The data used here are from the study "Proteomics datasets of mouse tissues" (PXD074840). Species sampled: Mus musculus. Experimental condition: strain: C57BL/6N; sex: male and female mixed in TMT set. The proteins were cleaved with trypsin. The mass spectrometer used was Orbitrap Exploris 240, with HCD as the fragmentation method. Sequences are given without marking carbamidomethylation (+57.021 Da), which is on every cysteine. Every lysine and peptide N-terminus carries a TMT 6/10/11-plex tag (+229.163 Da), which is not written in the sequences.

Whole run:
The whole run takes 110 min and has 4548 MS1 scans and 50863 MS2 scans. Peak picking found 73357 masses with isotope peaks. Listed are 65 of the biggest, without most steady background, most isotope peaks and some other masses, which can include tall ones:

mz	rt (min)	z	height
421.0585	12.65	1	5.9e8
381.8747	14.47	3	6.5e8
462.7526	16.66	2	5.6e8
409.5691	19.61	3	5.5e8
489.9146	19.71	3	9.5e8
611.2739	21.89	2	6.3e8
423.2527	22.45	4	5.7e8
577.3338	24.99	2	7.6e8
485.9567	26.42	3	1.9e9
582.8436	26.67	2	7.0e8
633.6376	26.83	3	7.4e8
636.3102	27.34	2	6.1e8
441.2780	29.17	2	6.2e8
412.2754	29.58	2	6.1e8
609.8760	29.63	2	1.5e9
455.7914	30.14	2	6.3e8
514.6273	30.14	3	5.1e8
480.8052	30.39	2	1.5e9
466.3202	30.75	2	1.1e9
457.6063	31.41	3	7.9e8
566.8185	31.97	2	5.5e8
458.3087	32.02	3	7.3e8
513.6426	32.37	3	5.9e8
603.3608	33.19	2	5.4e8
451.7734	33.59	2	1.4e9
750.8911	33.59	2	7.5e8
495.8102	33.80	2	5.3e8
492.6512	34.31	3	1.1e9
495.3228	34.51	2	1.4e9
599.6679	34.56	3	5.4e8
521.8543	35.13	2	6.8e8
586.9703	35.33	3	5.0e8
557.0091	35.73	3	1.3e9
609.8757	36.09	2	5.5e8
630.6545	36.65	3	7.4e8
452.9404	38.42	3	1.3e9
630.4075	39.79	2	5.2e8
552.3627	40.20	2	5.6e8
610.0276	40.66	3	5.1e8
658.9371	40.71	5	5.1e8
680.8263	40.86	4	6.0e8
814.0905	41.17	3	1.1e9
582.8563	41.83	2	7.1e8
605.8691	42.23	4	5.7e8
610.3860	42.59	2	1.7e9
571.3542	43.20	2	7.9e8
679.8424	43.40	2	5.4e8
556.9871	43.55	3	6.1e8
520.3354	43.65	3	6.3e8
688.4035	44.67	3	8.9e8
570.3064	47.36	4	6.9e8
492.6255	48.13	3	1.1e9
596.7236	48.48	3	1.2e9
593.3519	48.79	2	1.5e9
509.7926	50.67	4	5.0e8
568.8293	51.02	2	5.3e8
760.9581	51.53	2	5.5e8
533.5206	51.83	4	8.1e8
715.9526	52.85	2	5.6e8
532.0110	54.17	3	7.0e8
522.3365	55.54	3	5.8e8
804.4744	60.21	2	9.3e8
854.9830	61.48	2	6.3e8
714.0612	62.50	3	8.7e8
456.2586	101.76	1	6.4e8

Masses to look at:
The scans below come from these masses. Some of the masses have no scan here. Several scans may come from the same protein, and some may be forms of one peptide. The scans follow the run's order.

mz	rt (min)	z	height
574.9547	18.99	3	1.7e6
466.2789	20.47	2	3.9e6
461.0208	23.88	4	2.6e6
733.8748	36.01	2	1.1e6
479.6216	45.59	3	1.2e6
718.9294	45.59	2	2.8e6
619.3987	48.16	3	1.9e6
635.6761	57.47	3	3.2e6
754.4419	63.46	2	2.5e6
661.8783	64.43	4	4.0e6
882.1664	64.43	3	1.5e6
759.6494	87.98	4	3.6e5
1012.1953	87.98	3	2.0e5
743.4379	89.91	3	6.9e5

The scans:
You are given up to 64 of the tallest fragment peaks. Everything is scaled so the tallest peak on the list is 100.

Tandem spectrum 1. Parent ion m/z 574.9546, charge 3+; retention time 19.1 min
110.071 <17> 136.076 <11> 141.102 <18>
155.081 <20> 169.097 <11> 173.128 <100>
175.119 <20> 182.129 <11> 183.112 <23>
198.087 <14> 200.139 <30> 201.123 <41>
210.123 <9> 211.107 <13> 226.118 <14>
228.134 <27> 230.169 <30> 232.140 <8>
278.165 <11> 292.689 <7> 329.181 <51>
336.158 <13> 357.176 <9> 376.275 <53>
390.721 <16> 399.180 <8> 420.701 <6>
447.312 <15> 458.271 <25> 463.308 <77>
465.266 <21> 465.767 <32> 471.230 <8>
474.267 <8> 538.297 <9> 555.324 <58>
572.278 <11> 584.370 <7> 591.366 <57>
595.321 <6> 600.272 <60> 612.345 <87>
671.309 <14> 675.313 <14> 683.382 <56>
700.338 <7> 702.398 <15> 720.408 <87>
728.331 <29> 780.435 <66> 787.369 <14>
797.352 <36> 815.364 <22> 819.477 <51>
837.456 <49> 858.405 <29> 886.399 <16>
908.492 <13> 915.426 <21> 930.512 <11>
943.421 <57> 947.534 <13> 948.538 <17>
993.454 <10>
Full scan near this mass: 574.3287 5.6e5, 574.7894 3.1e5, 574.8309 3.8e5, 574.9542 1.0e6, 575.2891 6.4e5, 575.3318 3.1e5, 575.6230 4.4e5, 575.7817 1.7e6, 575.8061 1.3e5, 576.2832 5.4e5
Assigned peaks: -
Likeliest peptide: unassigned

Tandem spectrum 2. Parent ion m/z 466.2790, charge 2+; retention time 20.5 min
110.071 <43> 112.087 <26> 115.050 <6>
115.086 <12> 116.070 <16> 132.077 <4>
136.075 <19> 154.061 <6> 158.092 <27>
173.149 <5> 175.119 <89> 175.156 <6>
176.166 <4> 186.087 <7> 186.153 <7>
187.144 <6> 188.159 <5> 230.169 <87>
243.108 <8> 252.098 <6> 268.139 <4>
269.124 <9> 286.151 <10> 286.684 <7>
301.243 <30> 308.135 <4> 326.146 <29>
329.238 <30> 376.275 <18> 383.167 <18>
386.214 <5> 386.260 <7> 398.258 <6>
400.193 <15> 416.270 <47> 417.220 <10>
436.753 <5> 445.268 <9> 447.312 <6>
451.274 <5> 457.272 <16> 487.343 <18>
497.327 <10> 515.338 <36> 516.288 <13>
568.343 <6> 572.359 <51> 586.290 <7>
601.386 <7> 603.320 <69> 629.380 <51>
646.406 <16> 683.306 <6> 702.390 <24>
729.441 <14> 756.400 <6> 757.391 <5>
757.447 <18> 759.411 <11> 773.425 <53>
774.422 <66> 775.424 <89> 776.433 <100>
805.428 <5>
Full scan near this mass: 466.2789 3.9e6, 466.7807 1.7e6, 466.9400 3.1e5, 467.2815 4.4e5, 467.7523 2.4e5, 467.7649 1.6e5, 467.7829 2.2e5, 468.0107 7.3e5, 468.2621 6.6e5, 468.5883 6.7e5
Assigned peaks: 112.087: R-17 immonium | 115.050: int. GG | 158.092: y1-17 | 175.119: y1 | 186.087: int. GQ | 230.169: whole tag | 243.108: int. GGQ | 286.151: y2-17 | 301.243: a1 | 329.238: b1 | 398.258: b2-18 | 400.193: y4-17 | 416.270: b2 | 417.220: y4 | 457.272: precursor-18^2 | 487.343: a3 | 497.327: b3-18 | 515.338: b3 | 516.288: y5 | 572.359: b4 | 586.290: y6-17 | 601.386: a5 | 603.320: y6 | 629.380: b5
Likeliest peptide: VSVGGQR
Assignment confidence: 99%
Next best: nothing close
From: Complement factor B (Cfb, P04186)

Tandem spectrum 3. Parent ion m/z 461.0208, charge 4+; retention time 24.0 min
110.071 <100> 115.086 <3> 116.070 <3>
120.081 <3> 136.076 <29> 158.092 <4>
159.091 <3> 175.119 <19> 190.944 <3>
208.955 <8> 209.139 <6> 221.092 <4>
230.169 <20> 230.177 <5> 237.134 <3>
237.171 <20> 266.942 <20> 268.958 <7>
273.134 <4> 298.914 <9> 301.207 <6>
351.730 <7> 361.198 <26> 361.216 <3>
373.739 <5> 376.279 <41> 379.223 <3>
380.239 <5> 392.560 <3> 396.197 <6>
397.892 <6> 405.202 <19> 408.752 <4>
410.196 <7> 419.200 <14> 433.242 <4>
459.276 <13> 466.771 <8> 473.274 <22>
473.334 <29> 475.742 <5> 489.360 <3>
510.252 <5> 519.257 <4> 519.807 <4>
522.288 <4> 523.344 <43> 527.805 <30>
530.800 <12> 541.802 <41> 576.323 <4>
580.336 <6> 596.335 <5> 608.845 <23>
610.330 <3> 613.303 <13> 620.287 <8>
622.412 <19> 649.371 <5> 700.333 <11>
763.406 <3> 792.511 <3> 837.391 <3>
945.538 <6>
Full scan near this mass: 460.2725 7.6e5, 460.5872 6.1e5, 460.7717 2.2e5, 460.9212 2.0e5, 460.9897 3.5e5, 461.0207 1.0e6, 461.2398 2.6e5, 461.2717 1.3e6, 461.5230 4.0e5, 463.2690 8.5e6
Assigned peaks: 110.071: H immonium | 120.081: F immonium | 230.169: whole tag | 351.730: b2^2 | 376.279: y1 | 380.239: y4^2 | 408.752: b3^2 | 473.274: b4^2 | 523.344: y2 | 541.802: b5^2 | 610.330: b6^2 | 622.412: y3 | 945.538: b4
Likeliest peptide: KDNEHHVFK
Assignment confidence: 99%
Next best: nothing close
From: Complement factor B (Cfb, P04186)

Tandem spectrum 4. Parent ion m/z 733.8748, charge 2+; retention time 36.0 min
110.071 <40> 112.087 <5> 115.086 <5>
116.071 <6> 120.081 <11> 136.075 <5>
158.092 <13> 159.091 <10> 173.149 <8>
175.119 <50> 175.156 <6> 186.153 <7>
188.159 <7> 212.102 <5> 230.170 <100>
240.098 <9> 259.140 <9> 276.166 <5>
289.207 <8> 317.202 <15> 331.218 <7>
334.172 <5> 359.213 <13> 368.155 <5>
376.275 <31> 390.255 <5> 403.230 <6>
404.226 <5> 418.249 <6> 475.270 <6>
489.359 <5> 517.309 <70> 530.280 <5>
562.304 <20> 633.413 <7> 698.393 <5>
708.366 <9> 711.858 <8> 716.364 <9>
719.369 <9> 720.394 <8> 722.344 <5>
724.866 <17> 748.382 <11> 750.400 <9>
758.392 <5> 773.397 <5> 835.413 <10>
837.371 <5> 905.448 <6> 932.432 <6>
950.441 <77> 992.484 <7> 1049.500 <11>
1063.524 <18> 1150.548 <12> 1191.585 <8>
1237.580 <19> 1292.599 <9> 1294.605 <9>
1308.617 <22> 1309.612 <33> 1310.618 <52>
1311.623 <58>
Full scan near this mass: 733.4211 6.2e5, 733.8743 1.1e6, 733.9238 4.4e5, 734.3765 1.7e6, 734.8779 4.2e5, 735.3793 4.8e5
Assigned peaks: 112.087: R-17 immonium | 158.092: y1-17 | 159.091: W immonium | 175.119: y1 | 230.170: whole tag | 259.140: y2-17 | 276.166: y2 | 289.207: a1 | 317.202: b1 | 390.255: a2 | 404.226: y3 | 418.249: b2 | 475.270: b3 | 517.309: y4 | 562.304: b4 | 719.369: y6 | 724.866: precursor-18^2 | 748.382: b5 | 835.413: b6 | 905.448: y7 | 932.432: b7-18 | 950.441: b7 | 992.484: y8 | 1049.500: y9 | 1063.524: b8 | 1150.548: y10 | 1191.585: b9
Likeliest peptide: STGSWSDLQTR
Assignment confidence: 99%
Next best: nothing close
From: Complement factor B (Cfb, P04186)

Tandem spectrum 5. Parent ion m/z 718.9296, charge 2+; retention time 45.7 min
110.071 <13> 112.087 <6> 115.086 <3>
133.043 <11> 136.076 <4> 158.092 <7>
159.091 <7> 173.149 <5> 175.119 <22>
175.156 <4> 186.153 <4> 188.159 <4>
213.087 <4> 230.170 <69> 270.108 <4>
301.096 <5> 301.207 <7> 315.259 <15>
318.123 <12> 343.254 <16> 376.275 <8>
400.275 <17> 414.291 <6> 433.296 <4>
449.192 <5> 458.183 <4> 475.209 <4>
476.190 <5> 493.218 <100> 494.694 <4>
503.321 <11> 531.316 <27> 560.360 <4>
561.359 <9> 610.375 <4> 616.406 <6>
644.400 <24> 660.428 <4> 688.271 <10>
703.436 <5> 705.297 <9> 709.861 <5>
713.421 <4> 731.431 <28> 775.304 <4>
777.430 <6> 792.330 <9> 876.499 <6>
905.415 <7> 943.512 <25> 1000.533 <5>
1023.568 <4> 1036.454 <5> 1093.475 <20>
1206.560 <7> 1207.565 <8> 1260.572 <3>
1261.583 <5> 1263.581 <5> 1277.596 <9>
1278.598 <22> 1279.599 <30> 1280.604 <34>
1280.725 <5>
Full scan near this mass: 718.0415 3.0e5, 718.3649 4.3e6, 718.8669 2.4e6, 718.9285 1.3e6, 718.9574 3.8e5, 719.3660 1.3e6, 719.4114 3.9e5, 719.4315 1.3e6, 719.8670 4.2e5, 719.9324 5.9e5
Assigned peaks: 230.170: whole tag | 301.207: b1 | 376.275: y1 | 414.291: b2 | 433.296: y2 | 561.359: b3 | 660.428: b4 | 777.430: y5 | 876.499: b6 | 1023.568: y7
Likeliest peptide: ALFVSEQGK
Assignment confidence: 90%
Next best: nothing close
From: Complement factor B (Cfb, P04186)
Looks chimeric with: LGMLSPDGTCR (2+, m/z 718.36): 175.119: y1 | 400.275: b2 | 493.218: y4 | 531.316: b3 | 644.400: b4 | 705.297: y6 | 731.431: b5 | 792.330: y7 | 905.415: y8 | 943.512: b7 | 1000.533: b8 | 1036.454: y9 | 1093.475: y10

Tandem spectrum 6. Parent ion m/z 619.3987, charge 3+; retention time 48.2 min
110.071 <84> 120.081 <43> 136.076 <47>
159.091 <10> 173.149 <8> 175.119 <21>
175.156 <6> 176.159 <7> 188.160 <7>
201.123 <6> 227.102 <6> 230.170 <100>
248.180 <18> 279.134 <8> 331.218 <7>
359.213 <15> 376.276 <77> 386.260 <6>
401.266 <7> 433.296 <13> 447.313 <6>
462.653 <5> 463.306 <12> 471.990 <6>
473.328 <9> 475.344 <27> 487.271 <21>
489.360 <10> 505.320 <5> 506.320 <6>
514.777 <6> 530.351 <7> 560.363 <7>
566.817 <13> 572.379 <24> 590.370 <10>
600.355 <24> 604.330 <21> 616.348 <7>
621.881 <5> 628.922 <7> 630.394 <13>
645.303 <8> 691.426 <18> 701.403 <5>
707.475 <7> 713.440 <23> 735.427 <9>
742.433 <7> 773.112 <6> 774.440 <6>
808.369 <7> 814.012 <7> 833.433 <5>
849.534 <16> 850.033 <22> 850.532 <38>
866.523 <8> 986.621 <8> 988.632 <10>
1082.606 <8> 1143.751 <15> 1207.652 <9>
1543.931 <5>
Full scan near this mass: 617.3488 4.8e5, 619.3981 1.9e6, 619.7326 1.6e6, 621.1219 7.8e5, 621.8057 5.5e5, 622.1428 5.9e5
Assigned peaks: 230.170: whole tag | 331.218: a1 | 359.213: b1 | 376.276: y1 | 475.344: y2 | 487.271: b2 | 572.379: y6^2 | 590.370: y3 | 600.355: b3 | 628.922: y7^2 | 691.426: b8^2 | 713.440: b4 | 1143.751: y6
Likeliest peptide: EQLLPVKDVK
Assignment confidence: 99%
Next best: nothing close
From: Complement factor B (Cfb, P04186)

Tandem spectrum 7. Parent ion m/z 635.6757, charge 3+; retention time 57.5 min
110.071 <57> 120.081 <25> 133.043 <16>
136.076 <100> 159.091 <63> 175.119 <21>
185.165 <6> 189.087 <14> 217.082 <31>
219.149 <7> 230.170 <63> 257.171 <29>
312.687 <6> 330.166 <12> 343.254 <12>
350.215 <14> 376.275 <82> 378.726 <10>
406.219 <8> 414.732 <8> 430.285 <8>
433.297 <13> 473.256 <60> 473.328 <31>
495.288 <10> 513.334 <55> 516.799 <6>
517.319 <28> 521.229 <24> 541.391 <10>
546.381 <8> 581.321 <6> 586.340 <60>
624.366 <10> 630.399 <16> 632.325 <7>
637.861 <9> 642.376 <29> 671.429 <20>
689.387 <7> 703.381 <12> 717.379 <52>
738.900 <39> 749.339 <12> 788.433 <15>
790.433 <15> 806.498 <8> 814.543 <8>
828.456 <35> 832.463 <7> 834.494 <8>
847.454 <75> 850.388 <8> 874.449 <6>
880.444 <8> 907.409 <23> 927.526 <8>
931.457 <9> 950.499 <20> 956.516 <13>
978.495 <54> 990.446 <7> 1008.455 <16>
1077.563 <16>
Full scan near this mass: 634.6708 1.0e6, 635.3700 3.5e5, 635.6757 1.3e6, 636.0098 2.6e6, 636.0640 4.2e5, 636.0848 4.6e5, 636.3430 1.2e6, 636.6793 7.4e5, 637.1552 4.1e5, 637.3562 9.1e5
Assigned peaks: 110.071: H immonium | 133.043: C(cam) immonium | 159.091: W immonium | 230.170: whole tag | 257.171: y2^2 | 312.687: y3-18^2 | 376.275: y1 | 406.219: y4-17^2 | 414.732: y4^2 | 430.285: b2 | 513.334: y2 | 517.319: b3 | 624.366: y3-18 | 630.399: b4 | 642.376: y3 | 790.433: b5 | 828.456: y4 | 847.454: b6 | 927.526: y5 | 950.499: a7 | 978.495: b7 | 1077.563: b8
Likeliest peptide: SLSLCGMVWEHK
Assignment confidence: 99%
Next best: nothing close
From: Complement factor B (Cfb, P04186)

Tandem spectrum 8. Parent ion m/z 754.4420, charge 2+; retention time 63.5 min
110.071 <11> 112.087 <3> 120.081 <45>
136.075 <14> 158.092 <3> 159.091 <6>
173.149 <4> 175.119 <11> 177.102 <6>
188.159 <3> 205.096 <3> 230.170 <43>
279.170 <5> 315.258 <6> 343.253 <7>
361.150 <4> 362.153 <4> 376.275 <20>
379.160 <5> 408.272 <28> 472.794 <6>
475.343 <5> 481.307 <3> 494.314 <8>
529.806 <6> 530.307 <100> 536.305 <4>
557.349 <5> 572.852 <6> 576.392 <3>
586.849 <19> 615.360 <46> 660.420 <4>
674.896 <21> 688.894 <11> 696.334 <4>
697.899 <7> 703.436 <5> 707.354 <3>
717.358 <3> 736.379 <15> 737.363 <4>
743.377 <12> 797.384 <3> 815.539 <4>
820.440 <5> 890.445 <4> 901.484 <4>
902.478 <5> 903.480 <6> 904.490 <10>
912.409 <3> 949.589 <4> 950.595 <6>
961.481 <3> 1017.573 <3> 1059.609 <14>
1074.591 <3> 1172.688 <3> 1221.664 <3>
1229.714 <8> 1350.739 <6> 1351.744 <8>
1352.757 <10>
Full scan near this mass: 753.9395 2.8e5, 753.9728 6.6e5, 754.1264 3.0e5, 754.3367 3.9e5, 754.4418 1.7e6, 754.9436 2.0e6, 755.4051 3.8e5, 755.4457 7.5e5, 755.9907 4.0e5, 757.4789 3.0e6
Assigned peaks: 120.081: F immonium | 177.102: int. GF-28 | 205.096: int. GF | 230.170: whole tag | 279.170: y2 | 315.258: a1 | 343.253: b1 | 472.794: b4^2 | 530.307: b5^2 | 586.849: b6^2 | 615.360: b7^2 | 688.894: b8^2 | 717.358: int. KDED | 815.539: b3 | 1059.609: b5 | 1172.688: b6 | 1229.714: b7
Likeliest peptide: LKDEDLGFL
Assignment confidence: 99%
Next best: nothing close
From: Complement factor B (Cfb, P04186)

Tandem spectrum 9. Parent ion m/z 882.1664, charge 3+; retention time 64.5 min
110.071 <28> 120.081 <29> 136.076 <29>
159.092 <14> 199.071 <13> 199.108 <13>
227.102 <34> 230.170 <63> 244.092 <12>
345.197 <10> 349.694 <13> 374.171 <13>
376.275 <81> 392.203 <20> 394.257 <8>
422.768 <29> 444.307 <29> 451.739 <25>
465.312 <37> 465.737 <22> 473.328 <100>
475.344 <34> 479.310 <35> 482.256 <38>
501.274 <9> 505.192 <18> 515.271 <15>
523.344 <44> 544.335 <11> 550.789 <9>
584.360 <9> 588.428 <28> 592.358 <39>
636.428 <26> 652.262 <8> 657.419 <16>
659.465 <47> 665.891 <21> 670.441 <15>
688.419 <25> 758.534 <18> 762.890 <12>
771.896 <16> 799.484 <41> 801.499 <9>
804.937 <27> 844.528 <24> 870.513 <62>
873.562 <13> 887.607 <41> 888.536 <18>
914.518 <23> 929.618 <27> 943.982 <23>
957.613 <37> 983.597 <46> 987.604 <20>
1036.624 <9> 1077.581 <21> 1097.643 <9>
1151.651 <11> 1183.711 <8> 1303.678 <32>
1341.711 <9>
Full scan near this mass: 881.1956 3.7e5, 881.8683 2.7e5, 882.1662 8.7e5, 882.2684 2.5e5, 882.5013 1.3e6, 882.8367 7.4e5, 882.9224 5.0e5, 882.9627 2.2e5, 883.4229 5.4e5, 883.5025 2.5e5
Assigned peaks: 120.081: F immonium | 136.076: Y immonium | 230.170: whole tag | 374.171: int. PEF | 376.275: y1 | 394.257: b3^2 | 422.768: b4^2 | 475.344: y2 | 479.310: b5^2 | 588.428: y3 | 592.358: b7^2 | 652.262: int. PEFYD | 659.465: y4 | 665.891: b8^2 | 758.534: y5 | 804.937: b10^2 | 844.528: b4 | 873.562: y6 | 929.618: a5 | 943.982: b12^2 | 957.613: b5 | 1036.624: y7 | 1151.651: y8 | 1183.711: b7
Likeliest peptide: KAEGIPEFYDYDVALVK
Assignment confidence: 99%
Next best: nothing close
From: Complement factor B (Cfb, P04186)

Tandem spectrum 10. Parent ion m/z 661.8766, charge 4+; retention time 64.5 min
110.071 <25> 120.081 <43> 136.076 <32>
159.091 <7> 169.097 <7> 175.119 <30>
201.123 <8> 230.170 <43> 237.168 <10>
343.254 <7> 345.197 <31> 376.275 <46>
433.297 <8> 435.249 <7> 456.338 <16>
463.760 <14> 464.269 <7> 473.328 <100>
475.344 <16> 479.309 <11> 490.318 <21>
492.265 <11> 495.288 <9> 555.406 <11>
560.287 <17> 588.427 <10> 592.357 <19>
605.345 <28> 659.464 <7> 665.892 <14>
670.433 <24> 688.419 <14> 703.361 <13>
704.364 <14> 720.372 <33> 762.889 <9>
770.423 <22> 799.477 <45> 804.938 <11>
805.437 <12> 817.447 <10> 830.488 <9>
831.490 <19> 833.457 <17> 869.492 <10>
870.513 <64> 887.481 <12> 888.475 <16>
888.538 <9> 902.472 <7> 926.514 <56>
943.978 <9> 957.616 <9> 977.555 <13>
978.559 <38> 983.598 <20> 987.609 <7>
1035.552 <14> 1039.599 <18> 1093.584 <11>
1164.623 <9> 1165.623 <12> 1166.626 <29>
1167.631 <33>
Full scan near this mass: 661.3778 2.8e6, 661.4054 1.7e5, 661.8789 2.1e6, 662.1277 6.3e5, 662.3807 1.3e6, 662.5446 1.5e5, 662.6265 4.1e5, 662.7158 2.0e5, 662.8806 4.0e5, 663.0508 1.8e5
Same neutral mass as scan 9, in a different charge state and at about the same time. Recurring here: scan 9's b7^2, b8^2, b10^2, b12^2, y1, y2, y3 and y4.
Assigned peaks: 120.081: F immonium | 136.076: Y immonium | 230.170: whole tag | 376.275: y1 | 475.344: y2 | 479.309: b5^2 | 588.427: y3 | 592.357: b7^2 | 659.464: y4 | 665.892: b8^2 | 804.938: b10^2 | 805.437: b10^2 M+1 | 943.978: b12^2 | 957.616: b5
Likeliest peptide: KAEGIPEFYDYDVALVK
Assignment confidence: 99%
Next best: nothing close
From: Complement factor B (Cfb, P04186)
Looks chimeric with: DFPNLAFIR (2+, m/z 661.38): 175.119: y1 | 492.265: b2 | 703.361: b4 | 830.488: y7 | 887.481: b6 | 977.555: y8

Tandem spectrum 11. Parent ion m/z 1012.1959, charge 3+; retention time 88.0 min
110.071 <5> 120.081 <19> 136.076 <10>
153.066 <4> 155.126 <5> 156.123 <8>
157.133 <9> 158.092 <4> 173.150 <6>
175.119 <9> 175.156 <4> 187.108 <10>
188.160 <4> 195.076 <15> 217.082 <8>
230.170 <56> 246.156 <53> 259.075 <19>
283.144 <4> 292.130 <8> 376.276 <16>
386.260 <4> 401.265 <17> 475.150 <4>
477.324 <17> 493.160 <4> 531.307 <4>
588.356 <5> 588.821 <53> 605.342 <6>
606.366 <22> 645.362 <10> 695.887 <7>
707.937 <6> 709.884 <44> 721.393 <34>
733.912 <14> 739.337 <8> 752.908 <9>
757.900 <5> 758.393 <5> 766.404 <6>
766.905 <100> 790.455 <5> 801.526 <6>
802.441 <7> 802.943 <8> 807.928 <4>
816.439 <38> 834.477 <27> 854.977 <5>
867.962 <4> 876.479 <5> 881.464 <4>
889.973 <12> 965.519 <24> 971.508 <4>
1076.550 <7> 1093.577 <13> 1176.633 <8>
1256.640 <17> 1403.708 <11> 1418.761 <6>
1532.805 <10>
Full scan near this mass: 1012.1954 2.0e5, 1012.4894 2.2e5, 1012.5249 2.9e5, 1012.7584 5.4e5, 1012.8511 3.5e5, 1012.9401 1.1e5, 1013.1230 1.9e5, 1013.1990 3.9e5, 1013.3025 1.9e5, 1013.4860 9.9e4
Assigned peaks: 120.081: F immonium | 136.076: Y immonium | 230.170: whole tag | 292.130: int. YQ | 376.276: y1 | 401.265: b3^2 | 477.324: y2 | 531.307: b5^2 | 588.356: y3-18 | 588.821: b6^2 | 606.366: y3 | 645.362: b7^2 | 709.884: b8^2 | 721.393: y4 | 757.900: b9-18^2 | 758.393: b9-17^2 | 766.905: b9^2 | 801.526: b3 | 807.928: b10-17^2 | 816.439: b10^2 | 834.477: y5 | 881.464: b11-17^2 | 889.973: b11^2 | 965.519: y6 | 971.508: b12^2 | 1076.550: y7-17 | 1093.577: y7 | 1176.633: b6 | 1256.640: y8 | 1403.708: y9 | 1418.761: b8 | 1532.805: b9
Likeliest peptide: VKDMEDLENVFYQMIDETK
Assignment confidence: 99%
Next best: nothing close
From: Complement factor B (Cfb, P04186)

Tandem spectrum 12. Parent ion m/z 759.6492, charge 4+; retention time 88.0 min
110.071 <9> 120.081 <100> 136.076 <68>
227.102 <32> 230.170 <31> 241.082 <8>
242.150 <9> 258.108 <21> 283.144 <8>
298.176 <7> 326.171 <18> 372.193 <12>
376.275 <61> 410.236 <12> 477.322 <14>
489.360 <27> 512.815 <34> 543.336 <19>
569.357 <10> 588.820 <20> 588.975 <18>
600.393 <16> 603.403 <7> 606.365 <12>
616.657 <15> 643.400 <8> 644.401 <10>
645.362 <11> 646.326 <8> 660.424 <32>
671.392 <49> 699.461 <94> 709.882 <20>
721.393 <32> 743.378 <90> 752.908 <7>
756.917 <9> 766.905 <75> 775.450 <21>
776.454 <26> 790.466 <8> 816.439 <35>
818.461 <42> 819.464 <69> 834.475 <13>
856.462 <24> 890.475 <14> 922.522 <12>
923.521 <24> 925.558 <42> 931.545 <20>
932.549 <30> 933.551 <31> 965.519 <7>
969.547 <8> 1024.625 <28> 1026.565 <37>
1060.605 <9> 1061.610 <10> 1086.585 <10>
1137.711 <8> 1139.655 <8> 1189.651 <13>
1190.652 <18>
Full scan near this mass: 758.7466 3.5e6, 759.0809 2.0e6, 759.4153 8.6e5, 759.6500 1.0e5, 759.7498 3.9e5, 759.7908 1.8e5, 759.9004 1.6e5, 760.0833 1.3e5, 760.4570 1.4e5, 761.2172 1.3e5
Assigned peaks: 120.081: F immonium | 136.076: Y immonium | 230.170: whole tag | 376.275: y1 | 477.322: y2 | 588.820: b6^2 | 606.365: y3 | 645.362: b7^2 | 709.882: b8^2 | 721.393: y4 | 743.378: y10-17^2 | 766.905: b9^2 | 816.439: b10^2 | 834.475: y5 | 965.519: y6 | 1061.610: b5
Likeliest peptide: VKDMEDLENVFYQMIDETK isolated at M+1
Assignment confidence: 99%
Next best: nothing close
From: Complement factor B (Cfb, P04186)

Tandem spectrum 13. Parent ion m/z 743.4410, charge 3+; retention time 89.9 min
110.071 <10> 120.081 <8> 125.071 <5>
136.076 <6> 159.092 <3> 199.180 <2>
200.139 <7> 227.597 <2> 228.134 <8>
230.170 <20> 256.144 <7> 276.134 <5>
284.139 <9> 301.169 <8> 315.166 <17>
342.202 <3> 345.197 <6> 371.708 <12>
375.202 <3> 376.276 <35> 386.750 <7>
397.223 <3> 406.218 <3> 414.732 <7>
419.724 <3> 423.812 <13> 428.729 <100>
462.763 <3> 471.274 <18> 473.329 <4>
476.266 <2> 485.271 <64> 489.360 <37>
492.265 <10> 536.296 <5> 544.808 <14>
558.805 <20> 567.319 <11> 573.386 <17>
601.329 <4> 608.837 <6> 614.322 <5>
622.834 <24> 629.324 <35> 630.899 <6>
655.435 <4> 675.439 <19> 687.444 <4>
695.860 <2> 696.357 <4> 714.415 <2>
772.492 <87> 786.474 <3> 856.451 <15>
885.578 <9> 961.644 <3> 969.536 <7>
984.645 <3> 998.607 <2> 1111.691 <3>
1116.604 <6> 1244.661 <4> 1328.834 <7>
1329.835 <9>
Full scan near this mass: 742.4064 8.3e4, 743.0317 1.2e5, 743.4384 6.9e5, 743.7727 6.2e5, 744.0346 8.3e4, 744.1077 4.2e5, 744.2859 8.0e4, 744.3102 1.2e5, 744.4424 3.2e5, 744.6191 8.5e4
Assigned peaks: 110.071: H immonium | 120.081: F immonium | 159.092: W immonium | 200.139: int. IN-28 | 228.134: int. IN | 230.170: whole tag | 256.144: int. PW-28 | 276.134: int. FQ | 284.139: int. PW | 315.166: b3^2 | 345.197: b1 | 371.708: b4^2 | 375.202: int. NLF | 376.276: y1 | 386.750: y4^2 | 397.223: int. LPW | 419.724: b5-18^2 | 428.729: b5^2 | 476.266: b6-18^2 | 485.271: b6^2 | 489.360: y2 | 492.265: b2 | 558.805: b7^2 | 601.329: a3 | 614.322: b8-17^2 | 622.834: b8^2 | 629.324: b3 | 675.439: y3 | 772.492: y4 | 856.451: b5 | 885.578: y5 | 969.536: b6 | 984.645: y6 | 1116.604: b7 | 1244.661: b8
Likeliest peptide: DFHINLFQVLPWLK
Assignment confidence: 99%
Next best: nothing close
From: Complement factor B (Cfb, P04186)

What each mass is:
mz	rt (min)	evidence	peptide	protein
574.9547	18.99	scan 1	unknown	-
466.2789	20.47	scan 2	VSVGGQR	Cfb
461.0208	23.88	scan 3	KDNEHHVFK	Cfb
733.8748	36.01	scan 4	STGSWSDLQTR	Cfb
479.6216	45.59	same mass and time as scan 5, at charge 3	ALFVSEQGK	Cfb
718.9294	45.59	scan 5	ALFVSEQGK	Cfb
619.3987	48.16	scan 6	EQLLPVKDVK	Cfb
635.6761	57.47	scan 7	SLSLCGMVWEHK	Cfb
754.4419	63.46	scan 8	LKDEDLGFL	Cfb
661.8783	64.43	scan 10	KAEGIPEFYDYDVALVK	Cfb
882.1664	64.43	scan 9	KAEGIPEFYDYDVALVK	Cfb
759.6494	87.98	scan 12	VKDMEDLENVFYQMIDETK isolated at M+1	Cfb
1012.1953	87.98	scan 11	VKDMEDLENVFYQMIDETK	Cfb
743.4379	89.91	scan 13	DFHINLFQVLPWLK	Cfb

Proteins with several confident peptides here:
- Scans 2, 3, 4, 5, 6, 7, 8, 9, 10, 11, 12 and 13: 10 peptides of Complement factor B (Cfb, P04186). These scans cover residues 75-85, 443-482, 536-542, 562-578, 617-635, 737-750 and 753-761 of its 761 residues.